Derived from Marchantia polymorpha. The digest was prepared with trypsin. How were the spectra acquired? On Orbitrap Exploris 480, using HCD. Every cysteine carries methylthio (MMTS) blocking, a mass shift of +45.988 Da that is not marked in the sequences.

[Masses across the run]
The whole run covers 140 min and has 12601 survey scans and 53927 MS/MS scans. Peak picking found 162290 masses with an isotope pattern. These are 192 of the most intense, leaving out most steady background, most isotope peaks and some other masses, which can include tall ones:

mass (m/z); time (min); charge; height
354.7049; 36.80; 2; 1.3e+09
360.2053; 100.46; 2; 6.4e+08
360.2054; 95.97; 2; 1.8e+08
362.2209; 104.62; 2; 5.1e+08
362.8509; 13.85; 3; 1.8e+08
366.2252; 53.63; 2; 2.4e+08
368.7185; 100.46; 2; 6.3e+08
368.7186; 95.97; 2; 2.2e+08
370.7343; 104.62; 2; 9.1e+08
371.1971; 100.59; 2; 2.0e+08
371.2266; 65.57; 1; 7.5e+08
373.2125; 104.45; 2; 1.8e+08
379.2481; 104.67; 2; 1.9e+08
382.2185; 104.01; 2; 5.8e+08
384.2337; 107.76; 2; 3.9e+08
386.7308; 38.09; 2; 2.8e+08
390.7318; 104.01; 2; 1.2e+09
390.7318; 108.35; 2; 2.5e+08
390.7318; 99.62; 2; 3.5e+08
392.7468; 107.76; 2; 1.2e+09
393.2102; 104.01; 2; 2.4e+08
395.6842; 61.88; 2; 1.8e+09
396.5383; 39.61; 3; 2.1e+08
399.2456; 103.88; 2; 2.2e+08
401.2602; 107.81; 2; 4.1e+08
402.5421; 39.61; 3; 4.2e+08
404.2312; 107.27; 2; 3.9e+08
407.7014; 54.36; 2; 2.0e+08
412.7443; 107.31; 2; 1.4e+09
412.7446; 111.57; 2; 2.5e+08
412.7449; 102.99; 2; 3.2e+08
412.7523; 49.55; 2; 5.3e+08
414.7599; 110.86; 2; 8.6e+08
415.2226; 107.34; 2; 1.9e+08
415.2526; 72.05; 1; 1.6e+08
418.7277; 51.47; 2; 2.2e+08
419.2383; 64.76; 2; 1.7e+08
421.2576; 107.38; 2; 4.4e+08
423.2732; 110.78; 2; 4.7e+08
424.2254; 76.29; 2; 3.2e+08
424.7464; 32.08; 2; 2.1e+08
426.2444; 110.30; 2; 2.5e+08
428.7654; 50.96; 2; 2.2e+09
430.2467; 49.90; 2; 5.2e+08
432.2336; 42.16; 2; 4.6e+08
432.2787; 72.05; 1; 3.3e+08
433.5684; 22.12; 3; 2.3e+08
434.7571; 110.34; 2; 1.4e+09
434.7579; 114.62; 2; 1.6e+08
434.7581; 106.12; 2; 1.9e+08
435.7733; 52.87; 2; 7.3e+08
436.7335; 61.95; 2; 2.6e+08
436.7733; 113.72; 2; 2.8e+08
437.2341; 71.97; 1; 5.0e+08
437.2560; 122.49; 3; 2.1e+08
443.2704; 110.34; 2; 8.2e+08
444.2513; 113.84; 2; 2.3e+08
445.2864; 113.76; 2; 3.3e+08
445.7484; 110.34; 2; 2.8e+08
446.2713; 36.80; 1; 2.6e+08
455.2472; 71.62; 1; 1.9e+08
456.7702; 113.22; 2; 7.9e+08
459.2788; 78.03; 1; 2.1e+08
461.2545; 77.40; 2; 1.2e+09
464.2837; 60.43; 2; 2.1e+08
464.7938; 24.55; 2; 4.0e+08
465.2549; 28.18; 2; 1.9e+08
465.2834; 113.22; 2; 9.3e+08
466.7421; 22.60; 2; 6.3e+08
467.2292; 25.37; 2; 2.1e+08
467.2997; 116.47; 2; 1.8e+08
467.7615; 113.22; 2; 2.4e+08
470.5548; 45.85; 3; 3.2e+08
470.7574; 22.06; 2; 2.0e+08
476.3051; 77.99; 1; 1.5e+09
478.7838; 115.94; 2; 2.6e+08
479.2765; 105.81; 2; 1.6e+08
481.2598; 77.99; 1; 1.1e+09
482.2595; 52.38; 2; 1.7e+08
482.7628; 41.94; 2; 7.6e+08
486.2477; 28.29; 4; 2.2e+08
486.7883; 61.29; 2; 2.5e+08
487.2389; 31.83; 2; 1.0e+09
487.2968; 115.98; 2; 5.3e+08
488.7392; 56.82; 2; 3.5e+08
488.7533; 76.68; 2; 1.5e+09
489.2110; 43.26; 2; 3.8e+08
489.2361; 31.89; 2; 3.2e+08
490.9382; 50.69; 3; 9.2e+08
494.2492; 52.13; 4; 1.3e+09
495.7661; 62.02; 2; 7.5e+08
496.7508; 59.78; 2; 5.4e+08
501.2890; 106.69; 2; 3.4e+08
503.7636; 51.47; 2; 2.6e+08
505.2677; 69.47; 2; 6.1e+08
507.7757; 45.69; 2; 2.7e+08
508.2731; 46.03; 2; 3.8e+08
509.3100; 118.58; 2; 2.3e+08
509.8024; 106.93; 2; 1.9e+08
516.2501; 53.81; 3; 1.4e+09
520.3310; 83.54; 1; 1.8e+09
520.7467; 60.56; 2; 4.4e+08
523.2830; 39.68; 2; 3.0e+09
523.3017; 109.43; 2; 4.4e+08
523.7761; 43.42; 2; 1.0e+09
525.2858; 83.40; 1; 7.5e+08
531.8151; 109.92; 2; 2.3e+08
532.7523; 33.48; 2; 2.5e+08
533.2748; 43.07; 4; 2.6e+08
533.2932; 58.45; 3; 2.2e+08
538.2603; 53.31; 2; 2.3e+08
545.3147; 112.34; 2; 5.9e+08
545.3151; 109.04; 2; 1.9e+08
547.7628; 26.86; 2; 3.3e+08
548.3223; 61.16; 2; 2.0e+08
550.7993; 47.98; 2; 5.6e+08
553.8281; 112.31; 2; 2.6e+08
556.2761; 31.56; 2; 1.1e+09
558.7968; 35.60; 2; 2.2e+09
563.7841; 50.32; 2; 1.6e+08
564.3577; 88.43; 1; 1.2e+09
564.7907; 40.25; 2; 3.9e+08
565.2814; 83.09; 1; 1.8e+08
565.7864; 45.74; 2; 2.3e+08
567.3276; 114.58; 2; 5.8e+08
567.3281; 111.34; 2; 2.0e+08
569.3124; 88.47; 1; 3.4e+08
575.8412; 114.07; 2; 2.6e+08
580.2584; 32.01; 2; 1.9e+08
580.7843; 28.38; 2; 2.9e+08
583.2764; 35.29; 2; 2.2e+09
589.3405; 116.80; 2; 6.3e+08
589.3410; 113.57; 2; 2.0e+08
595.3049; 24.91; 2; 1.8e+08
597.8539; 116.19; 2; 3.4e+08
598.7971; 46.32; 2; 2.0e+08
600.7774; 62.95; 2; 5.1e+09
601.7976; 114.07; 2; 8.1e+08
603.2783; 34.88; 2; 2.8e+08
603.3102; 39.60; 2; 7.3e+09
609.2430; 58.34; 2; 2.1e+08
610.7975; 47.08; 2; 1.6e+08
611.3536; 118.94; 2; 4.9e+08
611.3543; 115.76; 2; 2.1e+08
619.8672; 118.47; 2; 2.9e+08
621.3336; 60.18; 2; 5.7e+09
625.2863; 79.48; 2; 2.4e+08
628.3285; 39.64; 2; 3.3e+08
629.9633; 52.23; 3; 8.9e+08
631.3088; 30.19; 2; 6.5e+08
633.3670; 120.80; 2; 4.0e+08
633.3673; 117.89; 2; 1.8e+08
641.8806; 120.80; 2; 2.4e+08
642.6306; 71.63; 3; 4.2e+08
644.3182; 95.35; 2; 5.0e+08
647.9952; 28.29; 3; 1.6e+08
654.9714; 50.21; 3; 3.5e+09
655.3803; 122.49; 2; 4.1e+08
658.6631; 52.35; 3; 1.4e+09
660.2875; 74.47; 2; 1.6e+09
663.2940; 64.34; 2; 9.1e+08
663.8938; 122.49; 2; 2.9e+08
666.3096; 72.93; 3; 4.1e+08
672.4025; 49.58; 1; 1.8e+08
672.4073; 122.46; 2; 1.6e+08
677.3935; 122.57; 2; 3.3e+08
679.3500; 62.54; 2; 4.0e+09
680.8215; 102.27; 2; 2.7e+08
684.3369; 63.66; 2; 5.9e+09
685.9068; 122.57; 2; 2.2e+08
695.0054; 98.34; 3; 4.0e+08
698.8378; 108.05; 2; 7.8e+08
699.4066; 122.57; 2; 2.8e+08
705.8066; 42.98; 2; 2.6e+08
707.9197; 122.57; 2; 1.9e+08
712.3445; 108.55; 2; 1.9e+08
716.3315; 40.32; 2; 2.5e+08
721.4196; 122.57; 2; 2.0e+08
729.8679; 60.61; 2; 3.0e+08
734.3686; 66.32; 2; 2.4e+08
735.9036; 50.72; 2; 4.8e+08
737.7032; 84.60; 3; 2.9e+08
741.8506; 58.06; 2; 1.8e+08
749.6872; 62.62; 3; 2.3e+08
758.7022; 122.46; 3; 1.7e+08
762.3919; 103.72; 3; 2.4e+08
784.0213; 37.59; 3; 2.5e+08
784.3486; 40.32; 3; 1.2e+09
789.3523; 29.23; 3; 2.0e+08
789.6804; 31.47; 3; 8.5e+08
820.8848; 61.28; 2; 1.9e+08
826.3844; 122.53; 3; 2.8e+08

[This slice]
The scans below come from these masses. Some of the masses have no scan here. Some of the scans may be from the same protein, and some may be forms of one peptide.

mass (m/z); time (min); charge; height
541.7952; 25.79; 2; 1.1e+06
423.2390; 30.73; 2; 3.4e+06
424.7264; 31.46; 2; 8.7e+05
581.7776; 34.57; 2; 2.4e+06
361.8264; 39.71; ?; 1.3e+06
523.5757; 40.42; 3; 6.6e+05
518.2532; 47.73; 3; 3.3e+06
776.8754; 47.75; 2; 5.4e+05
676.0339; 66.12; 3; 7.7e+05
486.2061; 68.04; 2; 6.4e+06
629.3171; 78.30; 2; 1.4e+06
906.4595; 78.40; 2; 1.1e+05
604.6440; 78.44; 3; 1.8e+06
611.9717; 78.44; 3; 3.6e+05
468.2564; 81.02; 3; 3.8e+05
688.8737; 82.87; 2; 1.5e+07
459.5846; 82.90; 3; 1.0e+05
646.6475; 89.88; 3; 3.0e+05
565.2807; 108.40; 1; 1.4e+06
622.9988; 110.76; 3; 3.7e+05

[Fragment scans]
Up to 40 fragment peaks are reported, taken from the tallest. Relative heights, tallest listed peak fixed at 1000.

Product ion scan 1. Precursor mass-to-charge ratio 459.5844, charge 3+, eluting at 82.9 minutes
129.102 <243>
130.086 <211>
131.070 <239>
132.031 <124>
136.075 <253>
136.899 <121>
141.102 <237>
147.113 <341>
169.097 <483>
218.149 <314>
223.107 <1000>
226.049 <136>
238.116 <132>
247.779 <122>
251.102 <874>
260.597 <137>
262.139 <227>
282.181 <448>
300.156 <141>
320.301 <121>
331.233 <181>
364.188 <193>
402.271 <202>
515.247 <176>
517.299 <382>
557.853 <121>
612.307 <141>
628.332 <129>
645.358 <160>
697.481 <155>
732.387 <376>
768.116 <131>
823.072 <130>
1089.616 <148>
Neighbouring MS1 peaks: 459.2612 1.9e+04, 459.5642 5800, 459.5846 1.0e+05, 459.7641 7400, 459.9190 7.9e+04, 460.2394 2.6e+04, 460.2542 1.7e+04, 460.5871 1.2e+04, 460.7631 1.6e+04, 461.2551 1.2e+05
Hits: {"SYLPALSQDALAK": "99%"}
Source protein: Ribulose bisphosphate carboxylase small subunit domain-containing protein (Mp_4g06040, A0AAF6B6U5)
Labelled peaks: 129.10 [y1-H2O], 130.09 [y1-NH3], 136.08 [immonium Y], 141.10 [internal-PA-CO], 147.11 [y1], 169.10 [internal-PA], 218.15 [y2], 223.11 [a2], 251.10 [b2], 282.18 [internal-LPA], 300.16 [internal-DAL], 331.23 [y3], 364.19 [b3], 402.27 [y4], 517.30 [y5], 628.33 [y6-NH3], 645.36 [b6], 732.39 [b7]

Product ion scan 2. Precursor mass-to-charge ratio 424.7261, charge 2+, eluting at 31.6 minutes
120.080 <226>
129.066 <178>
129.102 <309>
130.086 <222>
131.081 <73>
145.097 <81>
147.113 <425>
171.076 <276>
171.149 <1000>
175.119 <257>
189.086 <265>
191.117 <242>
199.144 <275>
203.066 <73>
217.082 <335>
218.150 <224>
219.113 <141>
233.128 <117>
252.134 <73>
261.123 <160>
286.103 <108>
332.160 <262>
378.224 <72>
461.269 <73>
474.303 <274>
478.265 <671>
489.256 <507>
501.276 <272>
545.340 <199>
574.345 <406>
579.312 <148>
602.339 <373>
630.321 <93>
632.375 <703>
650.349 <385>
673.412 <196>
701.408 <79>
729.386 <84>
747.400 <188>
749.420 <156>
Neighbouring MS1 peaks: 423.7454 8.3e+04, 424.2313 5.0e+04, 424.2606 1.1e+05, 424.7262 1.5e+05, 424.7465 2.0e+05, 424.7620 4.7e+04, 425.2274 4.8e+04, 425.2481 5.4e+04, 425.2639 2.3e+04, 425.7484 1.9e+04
Hits: {"TDSASVLR": "99%"}
Source protein: Ribulose bisphosphate carboxylase small subunit domain-containing protein (Mp_4g06040, A0AAF6B6U5)
Labelled peaks: 175.12 [y1], 189.09 [a2], 217.08 [b2], 286.10 [b3-H2O], 474.30 [y4], 545.34 [y5], 632.38 [y6], 729.39 [y7-H2O], 747.40 [y7]

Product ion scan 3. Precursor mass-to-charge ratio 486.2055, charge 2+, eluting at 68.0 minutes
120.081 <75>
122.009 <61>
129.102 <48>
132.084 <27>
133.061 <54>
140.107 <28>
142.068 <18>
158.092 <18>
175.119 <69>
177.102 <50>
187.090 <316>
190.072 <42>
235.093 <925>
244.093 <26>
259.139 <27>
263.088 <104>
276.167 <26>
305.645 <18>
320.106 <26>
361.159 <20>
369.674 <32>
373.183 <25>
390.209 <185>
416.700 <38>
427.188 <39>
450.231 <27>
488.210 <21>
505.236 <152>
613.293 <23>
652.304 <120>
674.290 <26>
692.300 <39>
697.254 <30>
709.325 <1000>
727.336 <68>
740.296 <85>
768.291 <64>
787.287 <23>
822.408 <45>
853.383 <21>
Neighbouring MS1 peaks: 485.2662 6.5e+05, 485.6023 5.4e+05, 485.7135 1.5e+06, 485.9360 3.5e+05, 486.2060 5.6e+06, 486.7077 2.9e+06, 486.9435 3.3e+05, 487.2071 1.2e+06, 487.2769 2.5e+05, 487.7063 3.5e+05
Hits: {"CLGFDNTR": "99%"}
Source protein: Ribulose bisphosphate carboxylase small subunit domain-containing protein (Mp_4g06040, A0AAF6B6U5)
Labelled peaks: 120.08 [immonium F], 122.01 [a1], 158.09 [y1-NH3], 175.12 [y1], 235.09 [a2], 259.14 [y2-NH3], 263.09 [b2], 276.17 [y2], 320.11 [b3], 373.18 [y3-NH3], 390.21 [y3], 488.21 [y4-NH3], 505.24 [y4], 652.30 [y5], 692.30 [y6-NH3], 709.33 [y6], 822.41 [y7]

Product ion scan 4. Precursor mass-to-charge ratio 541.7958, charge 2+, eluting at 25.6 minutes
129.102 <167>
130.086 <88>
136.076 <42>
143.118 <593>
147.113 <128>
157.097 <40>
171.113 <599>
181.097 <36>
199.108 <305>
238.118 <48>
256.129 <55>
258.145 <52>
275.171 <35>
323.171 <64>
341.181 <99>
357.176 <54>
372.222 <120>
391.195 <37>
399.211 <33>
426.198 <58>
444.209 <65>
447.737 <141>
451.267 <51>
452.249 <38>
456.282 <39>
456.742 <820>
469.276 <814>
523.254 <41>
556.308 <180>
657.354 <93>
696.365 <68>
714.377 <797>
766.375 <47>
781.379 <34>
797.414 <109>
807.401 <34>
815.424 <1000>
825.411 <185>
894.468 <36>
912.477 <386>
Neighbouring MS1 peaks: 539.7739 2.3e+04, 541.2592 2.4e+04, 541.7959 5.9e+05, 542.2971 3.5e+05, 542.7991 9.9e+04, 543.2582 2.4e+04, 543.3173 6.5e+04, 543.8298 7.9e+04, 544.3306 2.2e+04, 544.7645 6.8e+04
Hits: {"AVPTGTSPPQK": "99%"}
Source protein: Nucleobase-ascorbate transporter 12 (AXG93_1433s1060, A0A176W8P5)
Labelled peaks: 129.10 [y1-H2O], 130.09 [y1-NH3], 143.12 [a2], 147.11 [y1], 171.11 [b2], 181.10 [internal-PT-H2O], 199.11 [internal-PT], 238.12 [internal-PTG-H2O], 256.13 [internal-PTG], 258.15 [y2-NH3], 275.17 [y2], 323.17 [internal-PPQ], 357.18 [internal-PTGT], 372.22 [y3], 399.21 [y8-H2O++], 444.21 [internal-PTGTS], 447.74 [y9-H2O++], 451.27 [y4-H2O], 452.25 [y4-NH3], 456.74 [y9++], 469.28 [y4], 556.31 [y5], 657.35 [y6], 696.37 [y7-H2O], 714.38 [y7], 797.41 [y8-H2O], 815.42 [y8], 894.47 [y9-H2O], 912.48 [y9]

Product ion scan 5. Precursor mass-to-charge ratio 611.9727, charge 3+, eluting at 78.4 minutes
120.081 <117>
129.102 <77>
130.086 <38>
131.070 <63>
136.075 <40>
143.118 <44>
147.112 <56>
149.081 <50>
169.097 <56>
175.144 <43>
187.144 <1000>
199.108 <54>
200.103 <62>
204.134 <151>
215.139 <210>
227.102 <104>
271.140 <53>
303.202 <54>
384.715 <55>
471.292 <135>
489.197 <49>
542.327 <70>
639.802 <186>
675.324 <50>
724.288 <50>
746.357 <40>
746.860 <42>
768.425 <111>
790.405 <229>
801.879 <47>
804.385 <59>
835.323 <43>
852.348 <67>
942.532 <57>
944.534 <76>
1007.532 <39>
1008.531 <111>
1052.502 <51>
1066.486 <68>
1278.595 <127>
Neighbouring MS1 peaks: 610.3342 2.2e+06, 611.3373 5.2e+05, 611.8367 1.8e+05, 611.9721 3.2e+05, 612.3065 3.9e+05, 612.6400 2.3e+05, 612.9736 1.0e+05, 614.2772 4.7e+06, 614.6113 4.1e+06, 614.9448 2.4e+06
Hits: {"TLQAAAPEFDPEAPAVGK plus a sodium ion in place of a proton (+21.982 Da), site not determined": "90%"}
Source protein: Nucleobase-ascorbate transporter 12 (AXG93_1433s1060, A0A176W8P5)
Labelled peaks: 120.08 [immonium F], 129.10 [y1-H2O], 130.09 [y1-NH3], 147.11 [y1], 169.10 [internal-AP], 187.14 [a2], 199.11 [internal-PE-CO], 200.10 [internal-QA], 204.13 [y2], 215.14 [b2], 227.10 [internal-PE], 271.14 [internal-QAA], 303.20 [y3], 384.72 [y8++], 471.29 [y5], 542.33 [y6], 639.80 [y12++], 675.32 [y13++], 746.36 [y15++], 746.86 [y15++ isotope], 768.43 [y8], 801.88 [y16-NH3++], 1052.50 [y10], 1066.49 [b10], 1278.60 [y12]

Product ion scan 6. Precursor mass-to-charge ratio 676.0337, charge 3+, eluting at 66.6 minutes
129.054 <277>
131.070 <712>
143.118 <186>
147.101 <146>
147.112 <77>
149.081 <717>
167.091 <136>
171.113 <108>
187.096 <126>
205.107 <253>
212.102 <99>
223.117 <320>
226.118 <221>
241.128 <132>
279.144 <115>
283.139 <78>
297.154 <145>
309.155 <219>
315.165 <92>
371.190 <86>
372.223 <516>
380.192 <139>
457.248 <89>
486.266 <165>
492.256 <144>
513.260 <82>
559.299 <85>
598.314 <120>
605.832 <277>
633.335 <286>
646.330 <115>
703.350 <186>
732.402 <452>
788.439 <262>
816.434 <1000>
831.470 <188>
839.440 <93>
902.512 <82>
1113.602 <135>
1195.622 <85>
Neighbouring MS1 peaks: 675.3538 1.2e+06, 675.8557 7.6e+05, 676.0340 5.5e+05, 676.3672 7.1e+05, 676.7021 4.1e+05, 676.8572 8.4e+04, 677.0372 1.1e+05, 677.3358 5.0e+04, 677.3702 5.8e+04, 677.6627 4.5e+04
Hits: {"AVSPHPGGIPPNAVVFNPQK": "99%"}
Source protein: Nucleobase-ascorbate transporter 12 (AXG93_1433s1060, A0A176W8P5)
Labelled peaks: 143.12 [a2], 147.11 [y1], 171.11 [b2], 212.10 [internal-PN], 226.12 [internal-PQ], 283.14 [internal-PNA], 309.16 [internal-PPN], 372.22 [y3], 380.19 [internal-PPNA], 457.25 [b10++], 486.27 [y4], 492.26 [b5], 559.30 [internal-PHPGGI], 598.31 [b13++], 605.83 [y11++], 633.34 [y5], 646.33 [b7], 703.35 [b8], 732.40 [y6], 788.44 [a9], 816.43 [b9], 831.47 [y7], 902.51 [y8], 1113.60 [y10], 1195.62 [b13]

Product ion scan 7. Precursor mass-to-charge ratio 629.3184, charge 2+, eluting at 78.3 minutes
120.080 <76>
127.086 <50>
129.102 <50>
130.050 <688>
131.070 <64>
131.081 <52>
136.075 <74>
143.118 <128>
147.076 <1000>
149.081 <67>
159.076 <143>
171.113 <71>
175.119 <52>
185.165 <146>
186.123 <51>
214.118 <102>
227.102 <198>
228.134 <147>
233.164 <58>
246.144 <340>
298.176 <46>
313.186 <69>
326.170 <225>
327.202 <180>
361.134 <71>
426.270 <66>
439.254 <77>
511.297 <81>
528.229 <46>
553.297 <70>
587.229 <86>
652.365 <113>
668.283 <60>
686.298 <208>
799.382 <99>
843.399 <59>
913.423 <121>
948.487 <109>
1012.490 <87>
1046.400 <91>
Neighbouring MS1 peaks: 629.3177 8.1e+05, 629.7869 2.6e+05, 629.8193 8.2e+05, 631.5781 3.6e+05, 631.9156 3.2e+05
Hits: {"ASSDPEVINVVQ": "99%"}
Source protein: Nucleobase-ascorbate transporter 12 (AXG93_1433s1060, A0A176W8P5)
Labelled peaks: 130.05 [y1-NH3], 131.08 [a2], 147.08 [y1], 159.08 [b2], 186.12 [internal-NV-CO], 214.12 [internal-NV], 227.10 [internal-PE], 228.13 [y2-H2O], 246.14 [y2], 313.19 [internal-NVV], 326.17 [internal-PEV], 327.20 [y3-H2O], 361.13 [b4], 426.27 [internal-VINV], 439.25 [internal-PEVI], 553.30 [internal-PEVIN], 587.23 [b6], 652.37 [internal-PEVINV], 668.28 [b7-H2O], 686.30 [b7], 799.38 [b8], 913.42 [b9], 1012.49 [b10]

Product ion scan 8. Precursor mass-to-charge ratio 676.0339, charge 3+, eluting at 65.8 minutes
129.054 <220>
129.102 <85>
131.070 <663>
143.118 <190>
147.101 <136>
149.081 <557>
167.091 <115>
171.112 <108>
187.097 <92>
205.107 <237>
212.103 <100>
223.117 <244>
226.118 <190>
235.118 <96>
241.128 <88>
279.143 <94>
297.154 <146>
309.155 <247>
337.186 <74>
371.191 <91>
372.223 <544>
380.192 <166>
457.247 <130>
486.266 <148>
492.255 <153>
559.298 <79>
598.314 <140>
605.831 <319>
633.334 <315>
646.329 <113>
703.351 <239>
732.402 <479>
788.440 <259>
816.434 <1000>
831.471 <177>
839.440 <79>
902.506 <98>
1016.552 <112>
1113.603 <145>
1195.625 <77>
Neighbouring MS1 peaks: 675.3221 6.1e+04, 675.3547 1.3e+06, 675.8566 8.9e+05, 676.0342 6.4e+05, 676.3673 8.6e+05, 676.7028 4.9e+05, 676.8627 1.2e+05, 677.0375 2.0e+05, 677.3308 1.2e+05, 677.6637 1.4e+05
Same precursor as scan 6. The peaks in common include that scan's y3, y4, y5, y6, y7, y8, y10 and y11++.
Hits: {"AVSPHPGGIPPNAVVFNPQK": "99%"}
Source protein: Nucleobase-ascorbate transporter 12 (AXG93_1433s1060, A0A176W8P5)
Labelled peaks: 129.10 [y1-H2O], 143.12 [a2], 171.11 [b2], 212.10 [internal-PN], 226.12 [internal-PQ], 235.12 [internal-PH], 309.16 [internal-PPN], 337.19 [b4-H2O], 372.22 [y3], 380.19 [internal-PPNA], 457.25 [b10++], 486.27 [y4], 492.26 [b5], 559.30 [internal-PHPGGI], 598.31 [b13++], 605.83 [y11++], 633.33 [y5], 646.33 [b7], 703.35 [b8], 732.40 [y6], 788.44 [a9], 816.43 [b9], 831.47 [y7], 902.51 [y8], 1016.55 [y9], 1113.60 [y10], 1195.63 [b13]

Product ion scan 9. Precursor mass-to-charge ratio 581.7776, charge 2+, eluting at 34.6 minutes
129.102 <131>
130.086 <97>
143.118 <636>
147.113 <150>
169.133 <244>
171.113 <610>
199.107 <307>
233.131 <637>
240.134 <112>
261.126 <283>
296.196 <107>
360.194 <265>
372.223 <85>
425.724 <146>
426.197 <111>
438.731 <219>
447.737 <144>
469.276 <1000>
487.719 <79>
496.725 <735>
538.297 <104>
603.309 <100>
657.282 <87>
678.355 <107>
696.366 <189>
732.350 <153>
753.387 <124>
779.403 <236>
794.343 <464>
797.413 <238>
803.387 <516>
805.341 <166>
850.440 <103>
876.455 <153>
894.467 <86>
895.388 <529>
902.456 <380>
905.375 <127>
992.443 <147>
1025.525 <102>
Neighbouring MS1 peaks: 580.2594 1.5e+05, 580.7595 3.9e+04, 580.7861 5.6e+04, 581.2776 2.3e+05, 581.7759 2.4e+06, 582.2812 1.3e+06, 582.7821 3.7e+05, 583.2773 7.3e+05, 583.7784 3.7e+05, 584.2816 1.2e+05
Relative to scan 4, this peptide measures about 79.96 Da heavier. The peaks in common include scan 4's b2, y1, y3 and y4. Shifted by that mass, divided by the ion's charge: scan 4's y7 to 794.34, y8 to 895.39, y9 to 992.44, y9++ to 496.73.
Hits: {"AVPTGTS(ph)PPQK": "98%"}
Source protein: Nucleobase-ascorbate transporter 12 (AXG93_1433s1060, A0A176W8P5)
Labelled peaks: 129.10 [y1-H2O], 130.09 [y1-NH3], 143.12 [a2], 147.11 [y1], 171.11 [b2], 199.11 [internal-PT], 372.22 [y3], 447.74 [y9-H3PO4++], 469.28 [y4], 487.72 [y9-H2O++], 496.73 [y9++], 538.30 [y5-H3PO4], 696.37 [y7-H3PO4], 794.34 [y7], 797.41 [y8-H3PO4], 894.47 [y9-H3PO4], 895.39 [y8], 992.44 [y9]

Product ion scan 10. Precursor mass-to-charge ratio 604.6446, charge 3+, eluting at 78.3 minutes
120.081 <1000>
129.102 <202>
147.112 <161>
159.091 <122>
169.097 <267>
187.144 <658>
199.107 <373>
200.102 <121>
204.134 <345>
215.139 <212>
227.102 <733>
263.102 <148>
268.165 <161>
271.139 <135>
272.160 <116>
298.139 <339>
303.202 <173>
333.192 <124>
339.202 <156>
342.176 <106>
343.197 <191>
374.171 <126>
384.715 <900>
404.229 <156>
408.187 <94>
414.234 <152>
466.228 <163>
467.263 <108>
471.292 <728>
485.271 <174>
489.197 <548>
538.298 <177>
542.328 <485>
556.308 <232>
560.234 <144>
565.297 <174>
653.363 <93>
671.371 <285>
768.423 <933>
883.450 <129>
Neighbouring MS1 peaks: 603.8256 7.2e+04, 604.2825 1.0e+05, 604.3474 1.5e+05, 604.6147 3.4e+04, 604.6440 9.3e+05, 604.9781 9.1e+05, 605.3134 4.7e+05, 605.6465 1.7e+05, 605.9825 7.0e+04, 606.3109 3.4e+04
Against scan 5, this peptide measures about 21.98 Da lighter. Recurring here: that scan's b2, y1, y2, y3, y5, y6, y8 and y8++.
Hits: {"TLQAAAPEFDPEAPAVGK": "99%"}
Source protein: Nucleobase-ascorbate transporter 12 (AXG93_1433s1060, A0A176W8P5)
Labelled peaks: 120.08 [immonium F], 129.10 [y1-H2O], 147.11 [y1], 169.10 [internal-AP], 187.14 [a2], 199.11 [internal-PE-CO], 200.10 [internal-QA], 204.13 [y2], 215.14 [b2], 227.10 [internal-PE], 263.10 [internal-FD], 268.17 [internal-PAV], 271.14 [internal-QAA], 298.14 [internal-APE], 303.20 [y3], 339.20 [internal-APAV], 342.18 [internal-QAAA], 343.20 [b3], 374.17 [internal-PEF], 384.72 [y8++], 414.23 [b4], 466.23 [internal-PEAPA], 467.26 [b5-H2O], 471.29 [y5], 485.27 [b5], 489.20 [internal-PEFD], 538.30 [b6-H2O], 542.33 [y6], 556.31 [b6], 565.30 [internal-PEAPAV], 653.36 [b7], 671.37 [y7], 768.42 [y8], 883.45 [y9]

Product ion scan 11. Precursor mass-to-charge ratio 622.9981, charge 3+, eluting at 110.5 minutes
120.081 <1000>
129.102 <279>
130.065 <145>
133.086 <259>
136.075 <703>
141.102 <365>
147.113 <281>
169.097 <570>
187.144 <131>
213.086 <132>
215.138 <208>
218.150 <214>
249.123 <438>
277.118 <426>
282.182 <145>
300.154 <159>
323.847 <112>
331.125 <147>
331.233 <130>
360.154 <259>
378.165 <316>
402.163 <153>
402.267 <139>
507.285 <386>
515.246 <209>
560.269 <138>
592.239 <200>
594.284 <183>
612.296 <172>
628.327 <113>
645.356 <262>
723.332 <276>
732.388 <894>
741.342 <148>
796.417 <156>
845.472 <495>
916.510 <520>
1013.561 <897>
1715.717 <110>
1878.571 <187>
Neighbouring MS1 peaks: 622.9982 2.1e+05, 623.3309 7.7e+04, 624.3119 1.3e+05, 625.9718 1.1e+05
Relative to scan 1, the neutral mass is about 490.24 Da heavier. Shared peaks include scan 1's y1, y2, y3 and y4. Shifted by that mass: scan 1's b2 to 741.34 (b6 here).
Hits: {"FETLSYLPALSQDALAK": "99%"}
Source protein: Ribulose bisphosphate carboxylase small subunit domain-containing protein (Mp_4g06040, A0AAF6B6U5)
Labelled peaks: 120.08 [immonium F], 129.10 [y1-H2O], 136.08 [immonium Y], 141.10 [internal-PA-CO], 147.11 [y1], 169.10 [internal-PA], 187.14 [internal-TL-CO], 215.14 [internal-TL], 218.15 [y2], 249.12 [a2], 277.12 [b2], 282.18 [internal-LPA], 300.15 [internal-DAL], 331.13 [internal-SQD], 331.23 [y3], 360.15 [b3-H2O], 378.17 [b3], 402.16 [internal-SQDA], 402.27 [y4], 507.29 [y10++], 560.27 [b5-H2O], 612.30 [internal-PALSQD], 628.33 [y6-NH3], 645.36 [y6], 723.33 [b6-H2O], 732.39 [y7], 741.34 [b6], 845.47 [y8], 916.51 [y9], 1013.56 [y10]

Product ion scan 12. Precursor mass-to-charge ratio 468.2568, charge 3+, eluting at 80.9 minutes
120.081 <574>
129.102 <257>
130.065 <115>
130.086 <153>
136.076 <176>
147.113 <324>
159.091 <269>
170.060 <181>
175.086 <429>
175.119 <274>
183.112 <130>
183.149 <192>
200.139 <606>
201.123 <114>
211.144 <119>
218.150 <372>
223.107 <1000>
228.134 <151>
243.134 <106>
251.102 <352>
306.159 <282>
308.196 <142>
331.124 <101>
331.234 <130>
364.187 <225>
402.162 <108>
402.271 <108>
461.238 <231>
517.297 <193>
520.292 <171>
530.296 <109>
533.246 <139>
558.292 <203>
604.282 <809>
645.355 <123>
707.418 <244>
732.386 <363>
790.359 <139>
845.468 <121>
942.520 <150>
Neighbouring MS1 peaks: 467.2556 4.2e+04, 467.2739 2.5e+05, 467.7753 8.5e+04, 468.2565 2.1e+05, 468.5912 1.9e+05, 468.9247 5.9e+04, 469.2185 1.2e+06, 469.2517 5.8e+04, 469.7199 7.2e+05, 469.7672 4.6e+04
Hits: {"SYLPPLSQDALAK": "99%"}
Source protein: Ribulose bisphosphate carboxylase small subunit domain-containing protein (Mp_4g06040, A0AAF6B6U5)
Labelled peaks: 129.10 [y1-H2O], 130.09 [y1-NH3], 136.08 [immonium Y], 147.11 [y1], 183.15 [internal-LP-CO], 200.14 [y2-H2O], 201.12 [y2-NH3], 211.14 [internal-LP], 218.15 [y2], 223.11 [a2], 251.10 [b2], 308.20 [internal-LPP], 331.12 [internal-SQD], 331.23 [y3], 364.19 [b3], 402.16 [internal-SQDA], 402.27 [y4], 461.24 [b4], 517.30 [y5], 520.29 [y10++], 530.30 [a5], 558.29 [b5], 645.36 [y6], 732.39 [y7], 845.47 [y8], 942.52 [y9]

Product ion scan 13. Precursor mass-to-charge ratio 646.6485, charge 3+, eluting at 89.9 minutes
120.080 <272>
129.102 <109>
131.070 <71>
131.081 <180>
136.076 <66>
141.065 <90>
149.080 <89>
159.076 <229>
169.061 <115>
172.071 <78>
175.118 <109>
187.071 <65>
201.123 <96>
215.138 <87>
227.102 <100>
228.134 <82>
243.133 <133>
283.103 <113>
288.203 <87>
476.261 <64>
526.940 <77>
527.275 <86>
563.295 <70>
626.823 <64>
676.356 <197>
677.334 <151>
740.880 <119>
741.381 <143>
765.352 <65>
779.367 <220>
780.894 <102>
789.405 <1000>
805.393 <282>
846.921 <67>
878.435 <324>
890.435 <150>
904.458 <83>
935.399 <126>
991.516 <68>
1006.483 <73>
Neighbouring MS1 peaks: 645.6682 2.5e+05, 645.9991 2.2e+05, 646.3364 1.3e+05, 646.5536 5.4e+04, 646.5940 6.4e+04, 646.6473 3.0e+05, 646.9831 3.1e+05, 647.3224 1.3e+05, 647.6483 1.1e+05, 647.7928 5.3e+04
Hits: none found

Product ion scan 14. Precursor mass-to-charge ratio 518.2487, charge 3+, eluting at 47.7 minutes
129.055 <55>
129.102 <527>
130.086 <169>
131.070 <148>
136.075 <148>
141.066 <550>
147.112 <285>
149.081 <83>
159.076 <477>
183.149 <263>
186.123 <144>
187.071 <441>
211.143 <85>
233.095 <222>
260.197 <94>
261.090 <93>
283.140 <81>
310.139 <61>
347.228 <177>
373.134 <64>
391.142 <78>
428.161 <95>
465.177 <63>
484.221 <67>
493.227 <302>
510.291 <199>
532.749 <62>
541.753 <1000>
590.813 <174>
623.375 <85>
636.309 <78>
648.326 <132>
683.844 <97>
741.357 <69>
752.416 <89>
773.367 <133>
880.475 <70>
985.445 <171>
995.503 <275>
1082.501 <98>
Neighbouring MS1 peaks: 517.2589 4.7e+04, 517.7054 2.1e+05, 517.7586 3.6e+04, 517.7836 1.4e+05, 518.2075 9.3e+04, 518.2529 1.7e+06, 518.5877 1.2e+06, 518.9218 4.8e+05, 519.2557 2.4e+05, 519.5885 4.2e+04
Hits: {"ADADGKDQEIYSIK": "90%"}
Source protein: 1,3-beta-glucan synthase (Mp_4g17120, A0AAF6BAR3)
Labelled peaks: 129.10 [y1-H2O], 130.09 [y1-NH3], 136.08 [immonium Y], 147.11 [y1], 159.08 [a2], 186.12 [internal-GK], 187.07 [b2], 260.20 [y2], 347.23 [y3], 373.13 [b4], 493.23 [internal-EIYS], 510.29 [y4], 590.81 [y10++], 623.38 [y5], 648.33 [y11++], 683.84 [y12++], 741.36 [y13++], 752.42 [y6], 880.48 [y7], 995.50 [y8]

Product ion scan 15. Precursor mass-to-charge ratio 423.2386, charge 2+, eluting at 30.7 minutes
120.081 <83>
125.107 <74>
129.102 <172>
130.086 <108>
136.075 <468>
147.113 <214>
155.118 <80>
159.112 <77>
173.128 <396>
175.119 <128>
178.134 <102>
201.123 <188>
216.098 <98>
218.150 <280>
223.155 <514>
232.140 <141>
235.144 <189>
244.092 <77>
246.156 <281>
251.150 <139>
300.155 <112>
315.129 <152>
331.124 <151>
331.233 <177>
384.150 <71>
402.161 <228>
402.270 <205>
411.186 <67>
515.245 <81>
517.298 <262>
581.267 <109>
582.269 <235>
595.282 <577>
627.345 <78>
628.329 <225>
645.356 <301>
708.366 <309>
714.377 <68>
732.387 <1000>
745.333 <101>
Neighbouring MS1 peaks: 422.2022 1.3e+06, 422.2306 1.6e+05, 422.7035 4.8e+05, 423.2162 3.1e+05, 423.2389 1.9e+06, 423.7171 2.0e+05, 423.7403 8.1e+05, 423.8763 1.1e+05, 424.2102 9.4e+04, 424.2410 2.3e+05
Compared with scan 1, this peptide measures about 531.27 Da lighter. Shared peaks include scan 1's y1, y2, y3, y4 and y5. Shifted by that mass: scan 1's b7 to 201.12 (b2 here).
Hits: {"LSQDALAK": "99%"}
Source protein: Ribulose bisphosphate carboxylase small subunit domain-containing protein (Mp_4g06040, A0AAF6B6U5)
Labelled peaks: 129.10 [y1-H2O], 130.09 [y1-NH3], 147.11 [y1], 173.13 [a2], 201.12 [b2], 216.10 [internal-SQ], 218.15 [y2], 244.09 [internal-QD], 300.16 [internal-DAL], 315.13 [internal-QDA], 331.12 [internal-SQD], 331.23 [y3], 402.16 [internal-SQDA], 402.27 [y4], 515.25 [b5], 517.30 [y5], 627.35 [y6-H2O], 628.33 [b6], 645.36 [y6], 714.38 [y7-H2O], 732.39 [y7]

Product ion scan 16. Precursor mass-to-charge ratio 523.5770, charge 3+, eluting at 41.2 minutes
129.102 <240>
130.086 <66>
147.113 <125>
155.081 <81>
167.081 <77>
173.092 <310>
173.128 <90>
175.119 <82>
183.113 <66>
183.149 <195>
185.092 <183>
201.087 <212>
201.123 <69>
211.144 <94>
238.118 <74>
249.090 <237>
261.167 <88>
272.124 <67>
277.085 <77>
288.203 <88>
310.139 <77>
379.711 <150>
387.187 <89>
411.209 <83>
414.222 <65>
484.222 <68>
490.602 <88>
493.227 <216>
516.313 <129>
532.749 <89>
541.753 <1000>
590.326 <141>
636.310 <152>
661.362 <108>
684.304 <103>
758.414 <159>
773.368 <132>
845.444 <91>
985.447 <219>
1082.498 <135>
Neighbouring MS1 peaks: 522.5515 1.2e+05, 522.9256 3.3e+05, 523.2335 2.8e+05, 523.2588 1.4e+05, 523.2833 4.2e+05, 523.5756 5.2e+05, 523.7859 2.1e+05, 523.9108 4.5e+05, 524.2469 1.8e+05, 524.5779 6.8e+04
Hits: {"M(ox)EPLPPDHSYNPR": "99%"}
Source protein: Nucleobase-ascorbate transporter 12 (AXG93_1433s1060, A0A176W8P5)
Labelled peaks: 175.12 [y1], 183.15 [internal-PL-CO], 211.14 [internal-PL], 249.09 [a2], 277.09 [b2], 310.14 [b3-CH4SO], 387.19 [y6++], 484.22 [y8-H2O++], 493.23 [y8++], 532.75 [y9-H2O++], 541.75 [y9++], 636.31 [y5], 773.37 [y6], 985.45 [y8], 1082.50 [y9]
Likely co-fragmented peptide: LSSPATLNSR, 2+, precursor 523.28. Ions: 201.12 [b2], 590.33 [y5], 661.36 [y6], 758.41 [y7], 845.44 [y8]

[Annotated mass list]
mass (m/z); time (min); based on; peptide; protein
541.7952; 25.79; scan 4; AVPTGTSPPQK; Nucleobase-ascorbate transporter 12 (A0A176W8P5)
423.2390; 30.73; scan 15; LSQDALAK; Ribulose bisphosphate carboxylase small subunit domain-containing protein (A0AAF6B6U5)
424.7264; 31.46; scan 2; TDSASVLR; Ribulose bisphosphate carboxylase small subunit domain-containing protein (A0AAF6B6U5)
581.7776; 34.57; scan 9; AVPTGTS(ph)PPQK; Nucleobase-ascorbate transporter 12 (A0A176W8P5)
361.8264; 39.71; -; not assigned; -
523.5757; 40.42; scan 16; M(ox)EPLPPDHSYNPR; Nucleobase-ascorbate transporter 12 (A0A176W8P5)
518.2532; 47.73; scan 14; ADADGKDQEIYSIK; 1,3-beta-glucan synthase (A0AAF6BAR3)
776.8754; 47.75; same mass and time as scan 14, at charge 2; ADADGKDQEIYSIK; 1,3-beta-glucan synthase (A0AAF6BAR3)
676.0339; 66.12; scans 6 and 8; AVSPHPGGIPPNAVVFNPQK; Nucleobase-ascorbate transporter 12 (A0A176W8P5)
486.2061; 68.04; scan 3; CLGFDNTR; Ribulose bisphosphate carboxylase small subunit domain-containing protein (A0AAF6B6U5)
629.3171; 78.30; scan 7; ASSDPEVINVVQ; Nucleobase-ascorbate transporter 12 (A0A176W8P5)
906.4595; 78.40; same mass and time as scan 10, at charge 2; TLQAAAPEFDPEAPAVGK; Nucleobase-ascorbate transporter 12 (A0A176W8P5)
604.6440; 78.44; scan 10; TLQAAAPEFDPEAPAVGK; Nucleobase-ascorbate transporter 12 (A0A176W8P5)
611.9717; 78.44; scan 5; TLQAAAPEFDPEAPAVGK and a sodium ion in place of a proton (+21.982 Da), position not fixed by the fragments; Nucleobase-ascorbate transporter 12 (A0A176W8P5)
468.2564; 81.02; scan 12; SYLPPLSQDALAK; Ribulose bisphosphate carboxylase small subunit domain-containing protein (A0AAF6B6U5)
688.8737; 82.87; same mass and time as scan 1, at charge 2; SYLPALSQDALAK; Ribulose bisphosphate carboxylase small subunit domain-containing protein (A0AAF6B6U5)
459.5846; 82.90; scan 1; SYLPALSQDALAK; Ribulose bisphosphate carboxylase small subunit domain-containing protein (A0AAF6B6U5)
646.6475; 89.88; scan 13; not assigned; -
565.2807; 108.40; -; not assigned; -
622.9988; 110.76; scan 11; FETLSYLPALSQDALAK; Ribulose bisphosphate carboxylase small subunit domain-containing protein (A0AAF6B6U5)

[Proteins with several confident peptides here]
- Scans 1, 2, 3, 11, 12 and 15: 6 peptides of Ribulose bisphosphate carboxylase small subunit domain-containing protein (Mp_4g06040, A0AAF6B6U5). These scans cover residues 71-87, 136-143, 160-167 and 182-194 of its 248 residues.
- Scans 4, 5, 6, 7, 8, 9, 10 and 16: 5 peptides of Nucleobase-ascorbate transporter 12 (AXG93_1433s1060, A0A176W8P5). These scans cover residues 2-30, 39-51, 130-149 and 152-163 of its 747 residues.